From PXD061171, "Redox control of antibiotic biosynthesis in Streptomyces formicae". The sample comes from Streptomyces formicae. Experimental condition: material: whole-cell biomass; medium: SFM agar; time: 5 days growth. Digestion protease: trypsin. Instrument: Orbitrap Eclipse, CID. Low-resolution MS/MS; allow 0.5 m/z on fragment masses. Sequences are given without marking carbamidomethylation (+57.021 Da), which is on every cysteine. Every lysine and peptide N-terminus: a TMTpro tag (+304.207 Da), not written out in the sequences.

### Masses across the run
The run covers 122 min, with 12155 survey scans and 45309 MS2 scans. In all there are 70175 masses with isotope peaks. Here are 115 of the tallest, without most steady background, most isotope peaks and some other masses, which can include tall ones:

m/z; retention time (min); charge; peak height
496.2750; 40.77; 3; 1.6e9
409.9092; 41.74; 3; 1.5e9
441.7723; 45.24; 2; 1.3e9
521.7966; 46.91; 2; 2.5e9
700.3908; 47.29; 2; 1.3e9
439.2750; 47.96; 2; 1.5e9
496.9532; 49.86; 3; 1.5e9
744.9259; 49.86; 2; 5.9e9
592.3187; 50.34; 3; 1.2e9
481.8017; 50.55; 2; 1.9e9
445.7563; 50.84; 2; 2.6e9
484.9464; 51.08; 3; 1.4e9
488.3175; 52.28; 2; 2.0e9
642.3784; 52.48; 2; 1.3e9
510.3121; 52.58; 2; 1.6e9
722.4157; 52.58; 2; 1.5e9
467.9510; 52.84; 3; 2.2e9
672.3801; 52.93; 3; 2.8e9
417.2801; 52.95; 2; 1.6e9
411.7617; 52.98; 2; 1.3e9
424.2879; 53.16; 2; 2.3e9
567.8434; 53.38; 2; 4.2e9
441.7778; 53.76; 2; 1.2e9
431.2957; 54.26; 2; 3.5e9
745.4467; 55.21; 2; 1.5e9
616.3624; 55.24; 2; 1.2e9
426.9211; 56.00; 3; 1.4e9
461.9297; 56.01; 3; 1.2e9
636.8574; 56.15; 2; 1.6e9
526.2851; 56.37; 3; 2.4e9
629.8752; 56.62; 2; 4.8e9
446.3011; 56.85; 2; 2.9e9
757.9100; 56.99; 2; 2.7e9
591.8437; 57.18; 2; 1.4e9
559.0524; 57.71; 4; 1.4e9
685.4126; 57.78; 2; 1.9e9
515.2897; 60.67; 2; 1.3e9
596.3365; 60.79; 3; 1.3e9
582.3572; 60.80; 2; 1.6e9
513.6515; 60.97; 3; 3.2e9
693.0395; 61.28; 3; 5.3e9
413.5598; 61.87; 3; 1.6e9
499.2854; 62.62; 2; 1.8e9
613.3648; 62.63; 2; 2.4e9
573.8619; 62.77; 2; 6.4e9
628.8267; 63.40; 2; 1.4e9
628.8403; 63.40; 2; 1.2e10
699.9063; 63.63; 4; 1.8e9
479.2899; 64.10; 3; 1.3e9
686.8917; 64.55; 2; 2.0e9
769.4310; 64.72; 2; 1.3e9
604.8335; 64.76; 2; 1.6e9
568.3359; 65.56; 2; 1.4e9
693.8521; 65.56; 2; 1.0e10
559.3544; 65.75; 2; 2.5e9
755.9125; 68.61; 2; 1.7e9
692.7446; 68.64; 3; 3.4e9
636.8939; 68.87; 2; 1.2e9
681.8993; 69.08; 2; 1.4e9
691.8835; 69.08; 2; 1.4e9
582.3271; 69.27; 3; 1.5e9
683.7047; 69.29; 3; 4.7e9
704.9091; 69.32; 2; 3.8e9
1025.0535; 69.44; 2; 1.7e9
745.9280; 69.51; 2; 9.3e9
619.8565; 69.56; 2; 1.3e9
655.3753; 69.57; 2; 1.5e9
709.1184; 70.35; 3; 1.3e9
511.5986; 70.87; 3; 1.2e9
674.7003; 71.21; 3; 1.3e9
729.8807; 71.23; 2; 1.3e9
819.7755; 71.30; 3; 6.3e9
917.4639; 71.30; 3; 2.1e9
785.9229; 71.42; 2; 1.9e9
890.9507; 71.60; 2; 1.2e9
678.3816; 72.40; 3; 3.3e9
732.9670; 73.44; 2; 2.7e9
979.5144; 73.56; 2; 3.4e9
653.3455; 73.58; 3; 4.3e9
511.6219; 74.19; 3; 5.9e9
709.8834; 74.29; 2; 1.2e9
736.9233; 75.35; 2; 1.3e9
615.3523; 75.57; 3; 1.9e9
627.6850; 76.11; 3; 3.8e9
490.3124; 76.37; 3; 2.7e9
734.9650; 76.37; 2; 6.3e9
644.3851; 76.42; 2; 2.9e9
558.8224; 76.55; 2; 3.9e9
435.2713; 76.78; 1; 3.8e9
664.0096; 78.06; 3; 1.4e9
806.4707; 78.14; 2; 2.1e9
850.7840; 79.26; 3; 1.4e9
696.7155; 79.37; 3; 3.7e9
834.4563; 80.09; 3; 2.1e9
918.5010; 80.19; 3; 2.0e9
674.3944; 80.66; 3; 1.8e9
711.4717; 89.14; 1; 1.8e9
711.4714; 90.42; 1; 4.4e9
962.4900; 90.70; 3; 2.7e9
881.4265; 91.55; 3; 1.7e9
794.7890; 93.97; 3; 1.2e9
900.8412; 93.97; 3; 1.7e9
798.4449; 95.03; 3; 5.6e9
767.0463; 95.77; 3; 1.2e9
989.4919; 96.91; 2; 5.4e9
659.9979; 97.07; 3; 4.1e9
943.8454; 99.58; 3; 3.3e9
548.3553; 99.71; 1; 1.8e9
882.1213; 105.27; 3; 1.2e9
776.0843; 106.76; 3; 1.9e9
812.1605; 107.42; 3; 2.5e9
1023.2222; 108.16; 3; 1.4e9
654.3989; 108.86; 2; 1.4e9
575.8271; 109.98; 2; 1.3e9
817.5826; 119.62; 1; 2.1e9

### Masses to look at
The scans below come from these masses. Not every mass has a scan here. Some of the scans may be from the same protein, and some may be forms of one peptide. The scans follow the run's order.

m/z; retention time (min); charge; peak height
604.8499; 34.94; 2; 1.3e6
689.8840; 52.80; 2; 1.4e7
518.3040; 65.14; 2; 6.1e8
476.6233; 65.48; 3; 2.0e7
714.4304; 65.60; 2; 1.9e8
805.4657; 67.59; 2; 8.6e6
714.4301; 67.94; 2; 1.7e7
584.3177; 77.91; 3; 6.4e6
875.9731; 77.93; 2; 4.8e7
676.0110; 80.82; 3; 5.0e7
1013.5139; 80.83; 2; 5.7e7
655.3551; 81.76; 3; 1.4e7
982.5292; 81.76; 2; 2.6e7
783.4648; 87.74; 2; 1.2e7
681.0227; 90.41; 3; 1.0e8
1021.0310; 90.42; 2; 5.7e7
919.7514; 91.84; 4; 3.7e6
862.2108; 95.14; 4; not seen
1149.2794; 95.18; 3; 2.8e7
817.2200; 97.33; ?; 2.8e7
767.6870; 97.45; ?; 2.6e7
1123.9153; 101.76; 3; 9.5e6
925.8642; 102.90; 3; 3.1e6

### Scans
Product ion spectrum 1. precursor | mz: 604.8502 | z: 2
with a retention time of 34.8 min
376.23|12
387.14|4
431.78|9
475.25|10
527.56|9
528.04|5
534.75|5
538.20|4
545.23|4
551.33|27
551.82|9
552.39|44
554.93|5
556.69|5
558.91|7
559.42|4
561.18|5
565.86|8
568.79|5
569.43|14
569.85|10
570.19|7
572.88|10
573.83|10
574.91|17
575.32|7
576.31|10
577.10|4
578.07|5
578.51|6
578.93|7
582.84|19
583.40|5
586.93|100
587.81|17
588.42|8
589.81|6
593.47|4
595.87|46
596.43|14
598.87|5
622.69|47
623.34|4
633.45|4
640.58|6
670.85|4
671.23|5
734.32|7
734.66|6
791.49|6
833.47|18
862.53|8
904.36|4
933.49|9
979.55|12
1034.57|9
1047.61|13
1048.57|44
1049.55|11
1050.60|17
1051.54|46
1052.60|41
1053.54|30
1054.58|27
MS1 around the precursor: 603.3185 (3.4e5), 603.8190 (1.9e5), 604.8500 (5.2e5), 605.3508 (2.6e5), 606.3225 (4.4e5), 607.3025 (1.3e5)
Peptide: AVTSQAATR
Posterior probability: 0.90
Source protein: Secreted protein (KY5_6695c, A0A291QJT7)
Fragment assignments: 376.23 is b1; 475.25 is b2; 576.31 is b3; 595.87 is prec-H2O++; 734.32 is y7; 791.49 is b5; 833.47 is y8; 862.53 is b6; 933.49 is b7; 1034.57 is b8

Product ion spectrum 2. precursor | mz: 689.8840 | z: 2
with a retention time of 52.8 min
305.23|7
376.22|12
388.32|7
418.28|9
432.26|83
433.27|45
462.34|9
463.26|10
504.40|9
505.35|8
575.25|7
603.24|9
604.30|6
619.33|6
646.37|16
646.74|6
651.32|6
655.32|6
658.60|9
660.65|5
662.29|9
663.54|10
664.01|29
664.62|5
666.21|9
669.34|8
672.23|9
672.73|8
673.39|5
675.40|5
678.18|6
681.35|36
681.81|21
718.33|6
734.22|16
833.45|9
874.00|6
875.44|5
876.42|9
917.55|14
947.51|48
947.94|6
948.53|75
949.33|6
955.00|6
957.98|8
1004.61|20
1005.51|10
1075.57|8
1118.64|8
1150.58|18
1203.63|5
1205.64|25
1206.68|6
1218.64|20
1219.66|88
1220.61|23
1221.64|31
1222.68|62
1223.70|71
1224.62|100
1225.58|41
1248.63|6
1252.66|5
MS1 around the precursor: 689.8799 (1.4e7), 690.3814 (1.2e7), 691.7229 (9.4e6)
Peptide: AQASGLDGLSR
Posterior probability: 0.90
Source protein: FAD-binding domain-containing protein (KY5_0682c, A0A291Q1T5)
Fragment assignments: 376.22 is b1; 432.26 is y4; 504.40 is b2; 575.25 is b3; 662.29 is b4; 681.35 is prec-H2O++; 875.44 is y9; 947.51 is b7; 1004.61 is b8; 1005.51 is b8 13C

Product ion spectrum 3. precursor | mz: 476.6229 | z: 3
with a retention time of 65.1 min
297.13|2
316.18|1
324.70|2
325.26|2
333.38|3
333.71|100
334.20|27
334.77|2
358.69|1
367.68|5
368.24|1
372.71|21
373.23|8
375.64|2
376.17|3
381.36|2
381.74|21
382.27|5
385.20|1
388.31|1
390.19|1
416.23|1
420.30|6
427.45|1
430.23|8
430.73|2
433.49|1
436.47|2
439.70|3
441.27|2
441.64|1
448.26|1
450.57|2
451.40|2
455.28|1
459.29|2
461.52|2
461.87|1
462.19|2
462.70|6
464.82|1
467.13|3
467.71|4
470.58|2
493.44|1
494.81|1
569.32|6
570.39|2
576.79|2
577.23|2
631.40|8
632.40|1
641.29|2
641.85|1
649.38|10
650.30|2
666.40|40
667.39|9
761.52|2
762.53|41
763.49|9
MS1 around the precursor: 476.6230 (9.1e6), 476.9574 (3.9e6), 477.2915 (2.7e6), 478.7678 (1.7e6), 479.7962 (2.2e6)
Peptide: SLGSIPPTVPR
Posterior probability: 0.98
Source protein: Uncharacterized protein (KY5_6405c, A0A291QIZ3)
Fragment assignments: 333.71 is y6++; 372.71 is b5-H2O++; 430.23 is b6++; 462.19 is y9++; 569.32 is y5; 570.39 is y5 13C; 631.40 is b4-H2O; 632.40 is b4-H2O 13C; 649.38 is b4; 650.30 is b4 13C; 666.40 is y6; 667.39 is y6 13C; 762.53 is b5; 763.49 is b5 13C

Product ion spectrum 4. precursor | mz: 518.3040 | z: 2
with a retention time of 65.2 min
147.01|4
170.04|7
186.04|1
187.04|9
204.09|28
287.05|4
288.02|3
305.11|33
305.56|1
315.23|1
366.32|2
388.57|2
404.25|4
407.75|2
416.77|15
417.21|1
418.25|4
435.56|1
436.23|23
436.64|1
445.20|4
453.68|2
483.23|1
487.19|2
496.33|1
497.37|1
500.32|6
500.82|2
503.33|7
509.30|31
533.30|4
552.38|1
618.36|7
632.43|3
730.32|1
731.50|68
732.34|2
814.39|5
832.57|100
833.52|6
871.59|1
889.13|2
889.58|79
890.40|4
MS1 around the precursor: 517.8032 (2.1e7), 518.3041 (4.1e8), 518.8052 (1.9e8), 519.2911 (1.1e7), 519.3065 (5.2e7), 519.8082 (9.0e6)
Peptide: VVDITGQ
Posterior probability: 0.99
Source protein: Uncharacterized protein (KY5_6405c, A0A291QIZ3)
Fragment assignments: 147.01 is y1; 187.04 is y2-NH3; 204.09 is y2; 287.05 is y3-H2O; 305.11 is y3; 404.25 is b1; 418.25 is y4; 503.33 is b2; 509.30 is prec-H2O++; 533.30 is y5; 618.36 is b3; 632.43 is y6; 731.50 is b4; 732.34 is b4 13C; 814.39 is b5-H2O; 832.57 is b5; 833.52 is b5 13C; 889.58 is b6; 890.40 is b6 13C

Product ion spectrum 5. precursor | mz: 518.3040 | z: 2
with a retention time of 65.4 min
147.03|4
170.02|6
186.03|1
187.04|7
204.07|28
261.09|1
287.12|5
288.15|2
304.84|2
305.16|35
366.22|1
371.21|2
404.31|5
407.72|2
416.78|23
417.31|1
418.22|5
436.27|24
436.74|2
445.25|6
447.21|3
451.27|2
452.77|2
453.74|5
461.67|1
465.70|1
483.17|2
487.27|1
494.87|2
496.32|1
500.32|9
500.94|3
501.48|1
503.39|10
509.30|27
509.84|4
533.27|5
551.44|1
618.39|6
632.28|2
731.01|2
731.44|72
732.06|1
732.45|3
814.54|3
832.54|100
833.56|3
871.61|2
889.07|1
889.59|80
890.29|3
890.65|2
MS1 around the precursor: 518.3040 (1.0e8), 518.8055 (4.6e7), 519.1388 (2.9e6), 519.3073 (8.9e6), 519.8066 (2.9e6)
The same precursor as scan 4 and at about the same time. Shared peaks include that scan's b5, b6, y1, y2, y3, y4, y5 and y6.
Peptide: VVDITGQ
Posterior probability: 0.99
Source protein: Uncharacterized protein (KY5_6405c, A0A291QIZ3)
Fragment assignments: 147.03 is y1; 187.04 is y2-NH3; 204.07 is y2; 287.12 is y3-H2O; 305.16 is y3; 404.31 is b1; 418.22 is y4; 503.39 is b2; 509.30 is prec-H2O++; 533.27 is y5; 618.39 is b3; 632.28 is y6; 731.44 is b4; 814.54 is b5-H2O; 832.54 is b5; 833.56 is b5 13C; 889.59 is b6

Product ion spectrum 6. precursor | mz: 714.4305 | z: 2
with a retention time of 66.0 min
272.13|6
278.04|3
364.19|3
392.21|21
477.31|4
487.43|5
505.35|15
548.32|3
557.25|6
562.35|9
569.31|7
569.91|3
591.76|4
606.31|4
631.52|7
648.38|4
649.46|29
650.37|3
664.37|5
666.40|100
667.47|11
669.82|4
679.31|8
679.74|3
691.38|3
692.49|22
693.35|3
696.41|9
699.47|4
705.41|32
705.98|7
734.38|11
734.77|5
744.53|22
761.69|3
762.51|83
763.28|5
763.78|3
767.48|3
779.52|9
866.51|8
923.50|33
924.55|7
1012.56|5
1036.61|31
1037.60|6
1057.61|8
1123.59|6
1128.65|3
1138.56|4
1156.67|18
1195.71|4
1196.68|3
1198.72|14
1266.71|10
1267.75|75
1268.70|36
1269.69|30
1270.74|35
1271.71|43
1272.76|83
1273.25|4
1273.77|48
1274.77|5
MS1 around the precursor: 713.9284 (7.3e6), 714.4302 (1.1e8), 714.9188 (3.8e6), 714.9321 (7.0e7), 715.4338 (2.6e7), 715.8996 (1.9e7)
The same neutral mass as scan 3, in a different charge state. Shared peaks include scan 3's b4, b5, y5 and y6.
Peptide: SLGSIPPTVPR
Posterior probability: 0.99
Source protein: Uncharacterized protein (KY5_6405c, A0A291QIZ3)
Fragment assignments: 272.13 is y2; 364.19 is a1; 392.21 is b1; 477.31 is a2; 487.43 is b2-H2O; 505.35 is b2; 562.35 is b3; 569.31 is y5; 631.52 is b4-H2O; 648.38 is y6-H2O; 649.46 is b4; 650.37 is b4 13C; 666.40 is y6; 667.47 is y6 13C; 705.41 is prec-H2O++; 734.38 is a5; 744.53 is b5-H2O; 762.51 is b5; 779.52 is y7; 866.51 is y8; 923.50 is y9; 924.55 is y9 13C; 1036.61 is y10; 1037.60 is y10 13C; 1057.61 is b8; 1128.65 is a9; 1156.67 is b9

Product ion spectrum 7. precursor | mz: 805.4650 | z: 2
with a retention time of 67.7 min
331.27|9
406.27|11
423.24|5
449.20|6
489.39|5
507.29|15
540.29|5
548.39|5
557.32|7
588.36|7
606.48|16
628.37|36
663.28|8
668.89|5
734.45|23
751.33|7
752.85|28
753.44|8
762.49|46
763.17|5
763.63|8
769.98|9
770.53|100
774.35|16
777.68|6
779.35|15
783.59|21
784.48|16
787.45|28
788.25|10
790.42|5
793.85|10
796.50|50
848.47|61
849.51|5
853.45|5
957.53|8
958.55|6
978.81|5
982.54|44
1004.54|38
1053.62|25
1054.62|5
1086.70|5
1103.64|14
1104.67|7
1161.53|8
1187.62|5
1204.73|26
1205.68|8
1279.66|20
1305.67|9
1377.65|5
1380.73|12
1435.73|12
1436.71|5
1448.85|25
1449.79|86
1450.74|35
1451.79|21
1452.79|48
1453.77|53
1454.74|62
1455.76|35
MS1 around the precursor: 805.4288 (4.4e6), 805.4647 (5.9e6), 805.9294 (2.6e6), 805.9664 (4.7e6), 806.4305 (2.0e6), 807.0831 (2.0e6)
Peptide: TTVGVPVQTFTR
Posterior probability: 0.99
Source protein: FAD-binding domain-containing protein (KY5_0682c, A0A291Q1T5)
Fragment assignments: 406.27 is b1; 423.24 is y3; 489.39 is b2-H2O; 507.29 is b2; 588.36 is b3-H2O; 606.48 is b3; 663.28 is b4; 734.45 is a5 or y6-NH3; 751.33 is y6; 762.49 is b5; 796.50 is prec-H2O++; 848.47 is y7; 849.51 is y7 13C; 1004.54 is y9; 1086.70 is b8; 1103.64 is y10; 1104.67 is y10 13C; 1204.73 is y11; 1205.68 is y11 13C; 1435.73 is b11; 1436.71 is b11 13C

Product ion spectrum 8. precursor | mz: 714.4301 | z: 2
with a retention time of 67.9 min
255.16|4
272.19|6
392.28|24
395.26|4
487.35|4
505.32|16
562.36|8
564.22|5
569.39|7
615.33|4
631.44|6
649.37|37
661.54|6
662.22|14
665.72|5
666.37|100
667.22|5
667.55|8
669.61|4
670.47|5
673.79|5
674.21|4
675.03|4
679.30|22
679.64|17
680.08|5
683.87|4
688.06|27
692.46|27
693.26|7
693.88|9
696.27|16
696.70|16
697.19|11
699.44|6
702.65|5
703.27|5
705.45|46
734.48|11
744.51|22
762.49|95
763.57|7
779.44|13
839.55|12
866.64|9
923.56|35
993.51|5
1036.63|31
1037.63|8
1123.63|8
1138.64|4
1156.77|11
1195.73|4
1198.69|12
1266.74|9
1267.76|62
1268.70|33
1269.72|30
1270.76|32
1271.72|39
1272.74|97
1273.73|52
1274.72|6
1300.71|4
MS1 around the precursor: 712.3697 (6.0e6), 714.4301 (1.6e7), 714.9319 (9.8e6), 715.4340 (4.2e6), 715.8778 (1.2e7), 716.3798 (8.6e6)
Same precursor as scan 6, but 2 min later. Recurring here: scan 6's b9, y2, y5, y6, y7, y8, y9 and y10.
Peptide: SLGSIPPTVPR
Posterior probability: 0.99
Source protein: Uncharacterized protein (KY5_6405c, A0A291QIZ3)
Fragment assignments: 255.16 is y2-NH3; 272.19 is y2; 392.28 is b1; 487.35 is b2-H2O; 505.32 is b2; 562.36 is b3; 569.39 is y5; 631.44 is b4-H2O; 649.37 is b4; 666.37 is y6; 667.22 is y6 13C; 705.45 is prec-H2O++; 734.48 is a5; 744.51 is b5-H2O; 762.49 is b5; 763.57 is b5 13C; 779.44 is y7; 866.64 is y8; 923.56 is y9; 1036.63 is y10; 1037.63 is y10 13C; 1138.64 is b9-H2O; 1156.77 is b9

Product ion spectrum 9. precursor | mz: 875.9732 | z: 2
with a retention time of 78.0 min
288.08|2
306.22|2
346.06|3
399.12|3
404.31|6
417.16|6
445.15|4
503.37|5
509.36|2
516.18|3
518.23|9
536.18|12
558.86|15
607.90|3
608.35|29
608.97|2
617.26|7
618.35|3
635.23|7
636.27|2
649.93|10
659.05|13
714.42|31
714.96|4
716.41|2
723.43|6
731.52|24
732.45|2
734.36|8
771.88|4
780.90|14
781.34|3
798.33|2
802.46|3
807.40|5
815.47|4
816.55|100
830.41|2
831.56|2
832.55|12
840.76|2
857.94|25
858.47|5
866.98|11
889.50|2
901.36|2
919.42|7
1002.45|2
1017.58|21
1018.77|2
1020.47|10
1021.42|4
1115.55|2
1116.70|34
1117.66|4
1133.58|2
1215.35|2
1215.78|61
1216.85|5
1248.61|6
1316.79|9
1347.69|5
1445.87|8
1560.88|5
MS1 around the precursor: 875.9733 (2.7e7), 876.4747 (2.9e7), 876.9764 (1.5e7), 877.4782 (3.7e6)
Relative to scan 4, this peptide measures about 715.34 Da heavier. The peaks in common include scan 4's b1, b2, b4, b5 and b6. Moved by the same mass: that scan's y2 to 919.42 (y9 here), y3 to 1020.47 (y10 here), y4 to 1133.58 (y11 here), y5 to 1248.61 (y12 here), y6 to 1347.69 (y13 here).
Peptide: VVDITGQVVTEDAT
Posterior probability: 0.99
Source protein: Uncharacterized protein (KY5_6405c, A0A291QIZ3)
Fragment assignments: 288.08 is y3-H2O; 306.22 is y3; 404.31 is b1; 417.16 is y4-H2O; 503.37 is b2; 518.23 is y5-H2O; 536.18 is y5; 617.26 is y6-H2O; 635.23 is y6; 636.27 is y6 13C; 714.42 is b4-NH3; 716.41 is y7-H2O; 731.52 is b4; 732.45 is b4 13C; 734.36 is y7; 815.47 is b5-NH3; 832.55 is b5; 866.98 is prec-H2O++; 889.50 is b6; 919.42 is y9; 1002.45 is y10-H2O; 1017.58 is b7; 1018.77 is b7 13C; 1020.47 is y10; 1021.42 is y10 13C; 1115.55 is y11-H2O; 1116.70 is b8; 1117.66 is b8 13C; 1133.58 is y11; 1215.78 is b9; 1216.85 is b9 13C; 1248.61 is y12; 1316.79 is b10; 1347.69 is y13; 1445.87 is b11; 1560.88 is b12

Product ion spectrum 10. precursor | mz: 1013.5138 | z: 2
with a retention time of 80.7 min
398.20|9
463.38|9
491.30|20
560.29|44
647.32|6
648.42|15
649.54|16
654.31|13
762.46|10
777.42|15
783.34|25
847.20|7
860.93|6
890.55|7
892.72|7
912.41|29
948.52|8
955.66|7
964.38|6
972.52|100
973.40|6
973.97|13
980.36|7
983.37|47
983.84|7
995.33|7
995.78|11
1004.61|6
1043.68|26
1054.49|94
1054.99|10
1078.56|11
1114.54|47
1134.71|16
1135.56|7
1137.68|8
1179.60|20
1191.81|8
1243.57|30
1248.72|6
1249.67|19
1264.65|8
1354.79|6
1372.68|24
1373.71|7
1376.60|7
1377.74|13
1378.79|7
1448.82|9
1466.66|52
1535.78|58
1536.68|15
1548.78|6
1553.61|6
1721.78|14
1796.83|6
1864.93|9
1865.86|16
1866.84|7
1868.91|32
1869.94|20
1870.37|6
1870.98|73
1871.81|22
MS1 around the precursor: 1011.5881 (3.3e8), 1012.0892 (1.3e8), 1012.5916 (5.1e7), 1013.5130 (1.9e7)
Peptide: WYEEAAPLSDSLGAGR
Posterior probability: 0.99
Source protein: Xylose isomerase-like TIM barrel domain-containing protein (KY5_2900, A0A291Q8N4)
Fragment assignments: 463.38 is a1; 491.30 is b1; 560.29 is y6; 654.31 is b2; 762.46 is y8; 783.34 is b3; 912.41 is b4; 972.52 is y10; 973.40 is y10 13C; 983.37 is b5; 1004.61 is prec-H2O++; 1043.68 is y11; 1054.49 is b6; 1114.54 is y12; 1243.57 is y13; 1264.65 is b8; 1372.68 is y14; 1373.71 is y14 13C; 1448.82 is b10-H2O; 1466.66 is b10; 1535.78 is y15; 1536.68 is y15 13C; 1553.61 is b11

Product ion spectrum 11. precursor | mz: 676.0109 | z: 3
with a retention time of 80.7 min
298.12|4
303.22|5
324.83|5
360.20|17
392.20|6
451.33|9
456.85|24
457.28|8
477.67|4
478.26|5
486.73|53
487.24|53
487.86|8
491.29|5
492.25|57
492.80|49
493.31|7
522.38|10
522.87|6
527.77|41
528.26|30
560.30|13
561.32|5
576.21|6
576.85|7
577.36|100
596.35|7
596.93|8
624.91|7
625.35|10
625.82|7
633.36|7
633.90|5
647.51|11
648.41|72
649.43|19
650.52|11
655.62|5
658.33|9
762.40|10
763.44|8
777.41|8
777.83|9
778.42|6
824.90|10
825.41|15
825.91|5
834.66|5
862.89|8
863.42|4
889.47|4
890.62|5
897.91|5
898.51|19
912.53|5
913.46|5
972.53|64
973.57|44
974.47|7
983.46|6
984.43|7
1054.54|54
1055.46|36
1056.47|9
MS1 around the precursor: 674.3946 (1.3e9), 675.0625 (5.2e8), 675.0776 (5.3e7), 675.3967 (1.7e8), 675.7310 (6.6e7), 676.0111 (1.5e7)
The same neutral mass as scan 10, at another charge and at about the same time. The peaks in common include scan 10's b1, b4, b5, b6, y6, y8 and y10.
Peptide: WYEEAAPLSDSLGAGR
Posterior probability: 0.99
Source protein: Xylose isomerase-like TIM barrel domain-containing protein (KY5_2900, A0A291Q8N4)
Fragment assignments: 303.22 is y3; 360.20 is y4; 456.85 is b4++; 487.24 is y10++; 491.29 is b1; 492.25 is b5++; 522.38 is y11++; 527.77 is b6++; 560.30 is y6; 561.32 is y6 13C; 658.33 is y7-NH3; 762.40 is y8; 777.83 is b11++; 824.90 is b12-H2O++; 862.89 is b13++; 912.53 is b4; 972.53 is y10; 973.57 is y10 13C; 983.46 is b5; 1054.54 is b6; 1055.46 is b6 13C

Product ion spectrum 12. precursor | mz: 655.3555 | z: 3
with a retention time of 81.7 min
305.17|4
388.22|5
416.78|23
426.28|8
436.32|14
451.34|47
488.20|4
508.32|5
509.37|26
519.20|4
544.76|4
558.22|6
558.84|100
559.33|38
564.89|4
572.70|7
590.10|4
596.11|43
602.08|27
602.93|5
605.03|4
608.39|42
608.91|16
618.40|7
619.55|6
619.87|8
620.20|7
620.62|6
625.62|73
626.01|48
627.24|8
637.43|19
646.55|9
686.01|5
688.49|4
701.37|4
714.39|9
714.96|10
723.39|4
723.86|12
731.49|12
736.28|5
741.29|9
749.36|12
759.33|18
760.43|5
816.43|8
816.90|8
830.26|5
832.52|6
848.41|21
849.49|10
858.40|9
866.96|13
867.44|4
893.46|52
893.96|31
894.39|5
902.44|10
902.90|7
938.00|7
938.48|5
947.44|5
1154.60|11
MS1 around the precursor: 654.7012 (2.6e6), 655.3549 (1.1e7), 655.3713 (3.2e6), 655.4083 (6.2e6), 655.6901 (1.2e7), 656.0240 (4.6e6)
Compared with scan 9, this peptide measures about 213.11 Da heavier. Recurring here: scan 9's b4 and b5. Moved by the same mass: that scan's y3 to 519.20 (y6 here), y5 to 749.36 (y8 here), y6 to 848.41 (y9 here), y7 to 947.44 (y10 here).
Peptide: VVDITGQVVTEDATAAA
Posterior probability: 0.90
Source protein: Uncharacterized protein (KY5_6405c, A0A291QIZ3)
Fragment assignments: 416.78 is b5++; 509.37 is b7++; 519.20 is y6; 558.84 is b8++; 608.39 is b9++; 618.40 is b3; 714.39 is b11-H2O++ or b4-NH3; 723.86 is b11++; 731.49 is b4; 749.36 is y8; 816.43 is b13++; 832.52 is b5; 848.41 is y9; 849.49 is y9 13C; 866.96 is b14++; 893.46 is b15-H2O++; 902.44 is b15++; 938.00 is b16++; 947.44 is y10

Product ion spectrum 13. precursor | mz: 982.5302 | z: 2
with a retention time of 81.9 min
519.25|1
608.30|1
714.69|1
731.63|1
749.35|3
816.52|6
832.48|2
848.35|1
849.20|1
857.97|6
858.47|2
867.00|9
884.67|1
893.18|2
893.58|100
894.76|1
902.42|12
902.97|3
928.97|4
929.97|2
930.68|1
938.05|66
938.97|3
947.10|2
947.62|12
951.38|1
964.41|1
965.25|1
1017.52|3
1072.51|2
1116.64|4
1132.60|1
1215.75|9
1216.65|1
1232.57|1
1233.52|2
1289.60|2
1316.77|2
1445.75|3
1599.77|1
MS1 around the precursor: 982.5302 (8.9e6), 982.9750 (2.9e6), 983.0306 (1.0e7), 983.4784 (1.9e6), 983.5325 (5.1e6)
Same neutral mass as scan 12, at another charge and at about the same time. Shared peaks include scan 12's b5, y6, y8 and y10.
Peptide: VVDITGQVVTEDATAAA
Posterior probability: 0.90
Source protein: Uncharacterized protein (KY5_6405c, A0A291QIZ3)
Fragment assignments: 519.25 is y6; 749.35 is y8; 832.48 is b5; 947.62 is y10; 1017.52 is b7; 1116.64 is b8; 1215.75 is b9; 1316.77 is b10; 1445.75 is b11

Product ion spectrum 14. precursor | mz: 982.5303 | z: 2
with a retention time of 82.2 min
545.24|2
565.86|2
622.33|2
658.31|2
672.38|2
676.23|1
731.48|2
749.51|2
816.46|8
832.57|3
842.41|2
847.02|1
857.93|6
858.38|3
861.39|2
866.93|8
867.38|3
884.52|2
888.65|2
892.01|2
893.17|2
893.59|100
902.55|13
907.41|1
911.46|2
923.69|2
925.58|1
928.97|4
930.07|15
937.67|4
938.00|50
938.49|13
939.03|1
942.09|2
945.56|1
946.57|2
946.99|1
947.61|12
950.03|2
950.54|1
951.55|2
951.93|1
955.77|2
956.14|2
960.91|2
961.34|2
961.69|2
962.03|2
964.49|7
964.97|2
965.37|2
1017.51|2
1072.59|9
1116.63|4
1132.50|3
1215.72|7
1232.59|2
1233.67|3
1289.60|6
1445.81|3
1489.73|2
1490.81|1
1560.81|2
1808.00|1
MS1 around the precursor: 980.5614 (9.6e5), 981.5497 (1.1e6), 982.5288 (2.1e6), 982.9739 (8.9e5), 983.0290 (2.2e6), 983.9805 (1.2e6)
Same precursor as scan 13 and at about the same time. Shared peaks include that scan's b5, b7, b8, b9, b11 and y10.
Peptide: VVDITGQVVTEDATAAA
Posterior probability: 0.90
Source protein: Uncharacterized protein (KY5_6405c, A0A291QIZ3)
Fragment assignments: 731.48 is b4; 832.57 is b5; 947.61 is y10; 1017.51 is b7; 1116.63 is b8; 1132.50 is y12; 1215.72 is b9; 1233.67 is y13; 1445.81 is b11

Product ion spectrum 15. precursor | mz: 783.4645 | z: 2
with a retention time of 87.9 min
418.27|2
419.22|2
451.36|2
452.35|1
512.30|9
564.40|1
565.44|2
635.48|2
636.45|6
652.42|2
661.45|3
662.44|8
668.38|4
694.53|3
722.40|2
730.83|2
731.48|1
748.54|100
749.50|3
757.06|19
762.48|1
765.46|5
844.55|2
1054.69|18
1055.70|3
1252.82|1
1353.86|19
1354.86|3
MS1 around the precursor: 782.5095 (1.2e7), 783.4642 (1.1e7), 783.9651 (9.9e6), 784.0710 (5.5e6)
Peptide: AGIGQLPIPTTPP
Posterior probability: 0.90
Source protein: Uncharacterized protein (KY5_6405c, A0A291QIZ3)
Fragment assignments: 512.30 is y5; 722.40 is y7; 731.48 is b5; 844.55 is b6; 1054.69 is b8; 1055.70 is b8 13C; 1252.82 is b10; 1353.86 is b11; 1354.86 is b11 13C

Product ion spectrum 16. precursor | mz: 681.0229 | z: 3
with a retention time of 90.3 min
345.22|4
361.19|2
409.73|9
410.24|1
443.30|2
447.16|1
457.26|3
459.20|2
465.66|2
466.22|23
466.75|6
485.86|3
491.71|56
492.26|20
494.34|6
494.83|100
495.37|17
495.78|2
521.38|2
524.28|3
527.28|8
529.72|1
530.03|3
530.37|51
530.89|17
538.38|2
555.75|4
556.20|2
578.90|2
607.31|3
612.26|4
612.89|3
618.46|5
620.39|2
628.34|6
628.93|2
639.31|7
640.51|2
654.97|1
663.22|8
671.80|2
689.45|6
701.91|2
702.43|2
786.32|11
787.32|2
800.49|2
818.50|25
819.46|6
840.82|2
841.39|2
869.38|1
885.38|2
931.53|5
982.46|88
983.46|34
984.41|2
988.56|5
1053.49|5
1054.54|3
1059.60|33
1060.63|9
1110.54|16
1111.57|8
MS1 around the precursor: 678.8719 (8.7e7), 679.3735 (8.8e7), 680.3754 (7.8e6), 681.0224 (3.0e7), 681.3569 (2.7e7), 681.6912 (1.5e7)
Peptide: AELAELGAPVFDYGER
Posterior probability: 0.99
Source protein: FAD-binding domain-containing protein (KY5_0682c, A0A291Q1T5)
Fragment assignments: 409.73 is b5++; 443.30 is y7++; 466.22 is b6++; 491.71 is y8++; 494.83 is b7++; 524.28 is y4; 527.28 is y9++; 530.37 is b8++; 555.75 is y10++; 612.26 is y11++; 618.46 is b3; 628.34 is b10++; 639.31 is y5; 640.51 is y5 13C; 689.45 is b4; 701.91 is b11++; 786.32 is y6; 787.32 is y6 13C; 800.49 is b5-H2O; 818.50 is b5; 819.46 is b5 13C; 931.53 is b6; 982.46 is y8; 983.46 is y8 13C; 988.56 is b7; 1053.49 is y9; 1054.54 is y9 13C; 1059.60 is b8; 1060.63 is b8 13C; 1110.54 is y10; 1111.57 is y10 13C

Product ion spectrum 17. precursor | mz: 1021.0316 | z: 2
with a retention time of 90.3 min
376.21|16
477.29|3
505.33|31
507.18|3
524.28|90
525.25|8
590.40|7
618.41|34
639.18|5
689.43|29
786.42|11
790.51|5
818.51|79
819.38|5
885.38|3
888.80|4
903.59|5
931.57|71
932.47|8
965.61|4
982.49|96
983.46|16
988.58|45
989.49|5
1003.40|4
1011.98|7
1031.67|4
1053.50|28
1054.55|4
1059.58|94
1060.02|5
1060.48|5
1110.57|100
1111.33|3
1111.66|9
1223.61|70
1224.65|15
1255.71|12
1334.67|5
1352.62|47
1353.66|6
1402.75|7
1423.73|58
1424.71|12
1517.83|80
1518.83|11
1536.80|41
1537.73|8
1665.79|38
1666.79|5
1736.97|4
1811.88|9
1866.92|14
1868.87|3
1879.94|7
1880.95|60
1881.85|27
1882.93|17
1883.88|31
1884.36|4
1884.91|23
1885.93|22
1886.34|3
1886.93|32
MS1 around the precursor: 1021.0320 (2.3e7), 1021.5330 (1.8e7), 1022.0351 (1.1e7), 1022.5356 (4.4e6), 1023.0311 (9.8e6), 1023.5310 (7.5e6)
Same neutral mass as scan 16, at another charge and at about the same time. Recurring here: that scan's b7, b8, y4, y5, y6, y8, y9 and y10.
Peptide: AELAELGAPVFDYGER
Posterior probability: 0.99
Source protein: FAD-binding domain-containing protein (KY5_0682c, A0A291Q1T5)
Fragment assignments: 376.21 is b1; 477.29 is a2; 505.33 is b2; 507.18 is y4-NH3; 524.28 is y4; 525.25 is y4 13C; 590.40 is a3; 618.41 is b3; 639.18 is y5; 689.43 is b4; 786.42 is y6; 790.51 is a5; 818.51 is b5; 819.38 is b5 13C; 885.38 is y7; 903.59 is a6; 931.57 is b6; 932.47 is b6 13C; 982.49 is y8; 983.46 is y8 13C; 988.58 is b7; 989.49 is b7 13C; 1011.98 is prec-H2O++; 1031.67 is a8; 1053.50 is y9; 1054.55 is y9 13C; 1059.58 is b8; 1110.57 is y10; 1223.61 is y11; 1224.65 is y11 13C; 1255.71 is b10; 1334.67 is y12-H2O; 1352.62 is y12; 1353.66 is y12 13C; 1402.75 is b11; 1423.73 is y13; 1424.71 is y13 13C; 1517.83 is b12; 1536.80 is y14; 1537.73 is y14 13C; 1665.79 is y15; 1666.79 is y15 13C; 1866.92 is b15

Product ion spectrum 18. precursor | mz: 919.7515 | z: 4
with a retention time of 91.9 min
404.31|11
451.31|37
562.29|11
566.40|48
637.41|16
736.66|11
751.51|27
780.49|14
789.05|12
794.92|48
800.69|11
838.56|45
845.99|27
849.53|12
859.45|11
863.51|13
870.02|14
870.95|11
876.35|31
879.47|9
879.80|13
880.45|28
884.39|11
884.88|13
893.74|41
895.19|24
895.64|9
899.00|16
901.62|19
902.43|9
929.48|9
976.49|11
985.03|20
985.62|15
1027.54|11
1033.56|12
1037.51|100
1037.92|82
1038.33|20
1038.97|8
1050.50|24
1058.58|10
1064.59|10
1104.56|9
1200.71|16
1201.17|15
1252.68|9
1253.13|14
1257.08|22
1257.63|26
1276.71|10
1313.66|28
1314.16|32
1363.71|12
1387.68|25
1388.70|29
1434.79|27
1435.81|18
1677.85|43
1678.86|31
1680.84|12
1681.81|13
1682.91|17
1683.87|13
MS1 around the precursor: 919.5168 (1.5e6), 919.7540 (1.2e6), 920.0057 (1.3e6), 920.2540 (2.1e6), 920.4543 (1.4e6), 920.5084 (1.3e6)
Peptide: VDPVVDTFKETEGTDSALIGLENADK
Posterior probability: 0.99
Source protein: Putative ABC transporter, periplasmic iron-siderophore binding protein (KY5_7488c, A0A291QLW3)
Fragment assignments: 404.31 is b1; 451.31 is y1; 566.40 is y2; 637.41 is y3; 751.51 is y4; 870.02 is b10++; 880.45 is y5; 929.48 is b6; 976.49 is y6-NH3; 985.03 is b12++; 1033.56 is y7-NH3; 1050.50 is y7; 1200.71 is b17++; 1257.63 is b18++; 1276.71 is y9; 1314.16 is b19++; 1434.79 is y11; 1435.81 is y11 13C

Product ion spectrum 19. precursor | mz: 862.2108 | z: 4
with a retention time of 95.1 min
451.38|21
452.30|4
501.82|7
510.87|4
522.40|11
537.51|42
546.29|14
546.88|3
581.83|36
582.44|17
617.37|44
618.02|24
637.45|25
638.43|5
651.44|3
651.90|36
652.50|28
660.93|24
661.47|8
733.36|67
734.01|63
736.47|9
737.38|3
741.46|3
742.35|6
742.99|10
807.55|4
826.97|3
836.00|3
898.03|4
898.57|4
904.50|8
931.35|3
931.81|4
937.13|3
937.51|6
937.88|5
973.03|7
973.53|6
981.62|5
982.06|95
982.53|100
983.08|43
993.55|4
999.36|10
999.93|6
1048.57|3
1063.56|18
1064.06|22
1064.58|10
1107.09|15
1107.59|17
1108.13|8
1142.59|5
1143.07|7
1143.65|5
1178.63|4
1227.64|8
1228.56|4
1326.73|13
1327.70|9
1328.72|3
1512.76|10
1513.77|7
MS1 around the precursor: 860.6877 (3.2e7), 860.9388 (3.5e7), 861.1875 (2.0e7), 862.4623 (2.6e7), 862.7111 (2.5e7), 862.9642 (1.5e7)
Peptide: VVTEDATAAASYPAPVITDIYGEAVDAK
Posterior probability: 0.90
Source protein: Uncharacterized protein (KY5_6405c, A0A291QIZ3)
Fragment assignments: 451.38 is y1; 452.30 is y1 13C; 522.40 is y2; 581.83 is b9++; 617.37 is b10++; 637.45 is y3; 638.43 is y3 13C; 660.93 is b11++; 733.36 is b4; 736.47 is y4; 737.38 is y4 13C; 807.55 is y5; 898.03 is y14++; 982.53 is y16++; 993.55 is y7; 1064.06 is y17++; 1107.09 is y18++; 1142.59 is y19++; 1512.76 is y27-H2O++

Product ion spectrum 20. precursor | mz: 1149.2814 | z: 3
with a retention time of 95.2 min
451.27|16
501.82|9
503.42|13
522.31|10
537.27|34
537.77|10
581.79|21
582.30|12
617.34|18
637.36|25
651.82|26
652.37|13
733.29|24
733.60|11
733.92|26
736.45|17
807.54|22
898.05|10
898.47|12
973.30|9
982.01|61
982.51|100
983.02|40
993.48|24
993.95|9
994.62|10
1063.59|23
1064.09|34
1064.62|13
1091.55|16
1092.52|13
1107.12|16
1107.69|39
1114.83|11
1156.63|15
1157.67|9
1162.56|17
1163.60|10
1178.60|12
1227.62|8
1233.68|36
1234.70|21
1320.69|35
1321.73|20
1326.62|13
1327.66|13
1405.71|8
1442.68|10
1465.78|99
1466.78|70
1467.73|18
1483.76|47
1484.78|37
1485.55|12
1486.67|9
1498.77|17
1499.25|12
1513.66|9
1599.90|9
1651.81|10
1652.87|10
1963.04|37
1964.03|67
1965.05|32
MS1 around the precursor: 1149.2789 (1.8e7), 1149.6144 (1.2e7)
The same neutral mass as scan 19, in a different charge state and at about the same time. The peaks in common include that scan's y2, y3, y4, y5, y7, y14++, y16++ and y18++.
Peptide: VVTEDATAAASYPAPVITDIYGEAVDAK
Posterior probability: 0.99
Source protein: Uncharacterized protein (KY5_6405c, A0A291QIZ3)
Fragment assignments: 451.27 is y1; 503.42 is b2; 522.31 is y2; 581.79 is b9++; 617.34 is b10++; 637.36 is y3; 733.29 is b4; 736.45 is y4; 807.54 is y5; 898.47 is y14++; 982.51 is y16++; 993.48 is y7; 1063.59 is y17++ or a8; 1091.55 is b8; 1092.52 is b8 13C; 1107.12 is y18++; 1156.63 is y8; 1157.67 is y8 13C; 1162.56 is b9; 1163.60 is b9 13C; 1178.60 is y20++; 1227.62 is b21++; 1233.68 is b10; 1234.70 is b10 13C; 1320.69 is b11; 1321.73 is b11 13C; 1405.71 is b25++; 1465.78 is b12-H2O; 1466.78 is b12-H2O 13C; 1483.76 is b12; 1484.78 is b12 13C; 1651.81 is b14; 1652.87 is b14 13C; 1963.04 is y16

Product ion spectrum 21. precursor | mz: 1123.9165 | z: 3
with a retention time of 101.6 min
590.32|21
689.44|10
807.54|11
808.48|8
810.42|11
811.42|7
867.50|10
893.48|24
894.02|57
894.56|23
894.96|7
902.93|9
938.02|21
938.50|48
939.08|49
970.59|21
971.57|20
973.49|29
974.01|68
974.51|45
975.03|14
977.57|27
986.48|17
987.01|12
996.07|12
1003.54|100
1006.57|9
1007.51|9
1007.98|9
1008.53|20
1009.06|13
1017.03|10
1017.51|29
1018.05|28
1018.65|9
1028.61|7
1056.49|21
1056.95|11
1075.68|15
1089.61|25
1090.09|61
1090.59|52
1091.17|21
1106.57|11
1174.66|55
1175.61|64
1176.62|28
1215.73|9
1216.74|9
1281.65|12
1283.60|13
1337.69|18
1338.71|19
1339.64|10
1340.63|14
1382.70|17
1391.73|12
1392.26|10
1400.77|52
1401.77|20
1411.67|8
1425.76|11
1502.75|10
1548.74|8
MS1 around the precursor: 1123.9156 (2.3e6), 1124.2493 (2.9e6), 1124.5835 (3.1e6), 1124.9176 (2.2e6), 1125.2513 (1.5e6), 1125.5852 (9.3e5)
Peptide: VVDITGQVVTEDATAAASYPAPVITDIYGE
Posterior probability: 0.60
Also possible: something unlisted, probability 0.40
Source protein: Uncharacterized protein (KY5_6405c, A0A291QIZ3), if the peptide is right
Fragment assignments: 810.42 is y7; 811.42 is y7 13C; 902.93 is b15++; 938.50 is b16++; 974.01 is b17++; 1006.57 is y9; 1017.03 is b18++; 1089.61 is b19-H2O++; 1174.66 is y11; 1215.73 is b9; 1216.74 is b9 13C; 1337.69 is y12; 1548.74 is y15-H2O

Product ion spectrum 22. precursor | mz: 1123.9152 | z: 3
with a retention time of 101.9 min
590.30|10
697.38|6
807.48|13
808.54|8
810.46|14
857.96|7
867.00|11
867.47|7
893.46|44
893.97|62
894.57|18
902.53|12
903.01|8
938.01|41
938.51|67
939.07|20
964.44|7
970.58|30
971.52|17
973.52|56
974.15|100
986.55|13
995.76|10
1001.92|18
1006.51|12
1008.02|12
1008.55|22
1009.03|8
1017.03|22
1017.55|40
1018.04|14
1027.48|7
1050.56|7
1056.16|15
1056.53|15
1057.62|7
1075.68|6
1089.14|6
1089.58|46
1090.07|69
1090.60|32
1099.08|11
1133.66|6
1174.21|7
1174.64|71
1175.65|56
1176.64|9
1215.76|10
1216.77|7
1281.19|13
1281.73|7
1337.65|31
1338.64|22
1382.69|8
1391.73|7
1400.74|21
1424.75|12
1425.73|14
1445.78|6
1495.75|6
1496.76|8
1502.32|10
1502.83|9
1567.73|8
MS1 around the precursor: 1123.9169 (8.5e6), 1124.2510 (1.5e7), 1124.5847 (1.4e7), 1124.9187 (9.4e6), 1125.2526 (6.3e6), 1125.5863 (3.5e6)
Relative to scan 14, this peptide measures about 1405.68 Da heavier. The peaks in common include scan 14's b7, b9 and b11.
Peptide: VVDITGQVVTEDATAAASYPAPVITDIYGE
Posterior probability: 0.90
Source protein: Uncharacterized protein (KY5_6405c, A0A291QIZ3)
Fragment assignments: 590.30 is a3; 697.38 is y6; 810.46 is y7; 893.46 is b15-H2O++; 902.53 is b15++; 938.01 is b16++; 964.44 is b17-H2O++; 973.52 is b17++; 1006.51 is y9; 1008.02 is b18-H2O++; 1017.03 is b18++; 1017.55 is b7; 1089.58 is b19-H2O++; 1174.64 is y11; 1175.65 is y11 13C; 1215.76 is b9; 1216.77 is b9 13C; 1337.65 is y12; 1338.64 is y12 13C; 1424.75 is y13; 1445.78 is b11; 1495.75 is y14

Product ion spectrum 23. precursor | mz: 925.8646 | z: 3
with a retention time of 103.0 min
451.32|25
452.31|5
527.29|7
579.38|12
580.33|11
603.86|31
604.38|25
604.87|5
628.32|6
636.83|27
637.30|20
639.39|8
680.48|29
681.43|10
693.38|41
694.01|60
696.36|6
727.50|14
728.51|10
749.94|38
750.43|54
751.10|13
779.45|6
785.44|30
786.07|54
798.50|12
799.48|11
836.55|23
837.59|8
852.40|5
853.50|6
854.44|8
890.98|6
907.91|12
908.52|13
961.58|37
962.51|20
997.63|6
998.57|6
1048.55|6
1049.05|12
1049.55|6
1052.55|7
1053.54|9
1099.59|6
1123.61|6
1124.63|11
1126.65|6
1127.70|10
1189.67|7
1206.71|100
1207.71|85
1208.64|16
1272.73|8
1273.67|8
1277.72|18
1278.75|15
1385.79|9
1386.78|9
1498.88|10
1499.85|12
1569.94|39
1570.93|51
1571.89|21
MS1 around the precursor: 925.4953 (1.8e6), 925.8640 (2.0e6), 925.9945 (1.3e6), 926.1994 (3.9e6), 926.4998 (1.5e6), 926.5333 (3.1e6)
Peptide: AITELEPDVILAPWSGVTQK
Posterior probability: 0.99
Source protein: Putative ABC transporter, periplasmic iron-siderophore binding protein (KY5_7488c, A0A291QLW3)
Fragment assignments: 451.32 is y1; 452.31 is y1 13C; 579.38 is y2; 603.86 is y8++; 636.83 is b9++; 639.39 is y9++; 680.48 is y3; 681.43 is y3 13C; 693.38 is b10++; 750.43 is b11++; 779.45 is y4; 785.44 is b12++; 836.55 is y5; 837.59 is y5 13C; 907.91 is y14++; 961.58 is b6; 962.51 is b6 13C; 1049.05 is b17++; 1099.59 is b18++; 1189.67 is y8-NH3; 1206.71 is y8; 1207.71 is y8 13C; 1272.73 is b9; 1273.67 is b9 13C; 1277.72 is y9; 1278.75 is y9 13C; 1385.79 is b10; 1386.78 is b10 13C; 1498.88 is b11; 1499.85 is b11 13C; 1569.94 is b12

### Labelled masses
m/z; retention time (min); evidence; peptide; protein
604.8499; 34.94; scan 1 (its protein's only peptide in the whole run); AVTSQAATR; Secreted protein (A0A291QJT7) (rests on one peptide)
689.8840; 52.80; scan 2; AQASGLDGLSR; FAD-binding domain-containing protein (A0A291Q1T5)
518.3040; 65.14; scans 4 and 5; VVDITGQ; Uncharacterized protein (A0A291QIZ3)
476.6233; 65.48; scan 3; SLGSIPPTVPR; Uncharacterized protein (A0A291QIZ3)
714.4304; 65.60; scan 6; SLGSIPPTVPR; Uncharacterized protein (A0A291QIZ3)
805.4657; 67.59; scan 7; TTVGVPVQTFTR; FAD-binding domain-containing protein (A0A291Q1T5)
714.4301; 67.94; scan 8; SLGSIPPTVPR; Uncharacterized protein (A0A291QIZ3)
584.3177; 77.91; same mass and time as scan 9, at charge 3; VVDITGQVVTEDAT; Uncharacterized protein (A0A291QIZ3)
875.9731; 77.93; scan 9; VVDITGQVVTEDAT; Uncharacterized protein (A0A291QIZ3)
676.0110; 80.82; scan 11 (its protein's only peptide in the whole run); WYEEAAPLSDSLGAGR; Xylose isomerase-like TIM barrel domain-containing protein (A0A291Q8N4) (rests on one peptide)
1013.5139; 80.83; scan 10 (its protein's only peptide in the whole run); WYEEAAPLSDSLGAGR; Xylose isomerase-like TIM barrel domain-containing protein (A0A291Q8N4) (rests on one peptide)
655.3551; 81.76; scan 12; VVDITGQVVTEDATAAA; Uncharacterized protein (A0A291QIZ3)
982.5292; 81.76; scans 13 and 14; VVDITGQVVTEDATAAA; Uncharacterized protein (A0A291QIZ3)
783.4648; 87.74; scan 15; AGIGQLPIPTTPP; Uncharacterized protein (A0A291QIZ3)
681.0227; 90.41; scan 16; AELAELGAPVFDYGER; FAD-binding domain-containing protein (A0A291Q1T5)
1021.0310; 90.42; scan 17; AELAELGAPVFDYGER; FAD-binding domain-containing protein (A0A291Q1T5)
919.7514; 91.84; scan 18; VDPVVDTFKETEGTDSALIGLENADK; Putative ABC transporter, periplasmic iron-siderophore binding protein (A0A291QLW3)
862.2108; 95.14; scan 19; VVTEDATAAASYPAPVITDIYGEAVDAK; Uncharacterized protein (A0A291QIZ3)
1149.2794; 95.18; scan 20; VVTEDATAAASYPAPVITDIYGEAVDAK; Uncharacterized protein (A0A291QIZ3)
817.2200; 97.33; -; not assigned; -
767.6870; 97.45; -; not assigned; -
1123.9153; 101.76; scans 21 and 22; VVDITGQVVTEDATAAASYPAPVITDIYGE; Uncharacterized protein (A0A291QIZ3)
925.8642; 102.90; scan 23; AITELEPDVILAPWSGVTQK; Putative ABC transporter, periplasmic iron-siderophore binding protein (A0A291QLW3)

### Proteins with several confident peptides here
- Scans 2, 7, 16 and 17: 3 peptides of FAD-binding domain-containing protein (KY5_0682c, A0A291Q1T5). These scans cover residues 84-99, 112-123 and 358-368 of its 457 residues.
- Scans 3, 4, 5, 6, 8, 9, 12, 13, 14, 15, 19, 20 and 22: 7 peptides of Uncharacterized protein (KY5_6405c, A0A291QIZ3). These scans cover residues 71-81, 143-177 and 253-265 of its 269 residues. Scan 21 may belong here too.
- Scans 18 and 23: 2 peptides of Putative ABC transporter, periplasmic iron-siderophore binding protein (KY5_7488c, A0A291QLW3). These scans cover residues 130-149 and 246-271 of its 348 residues.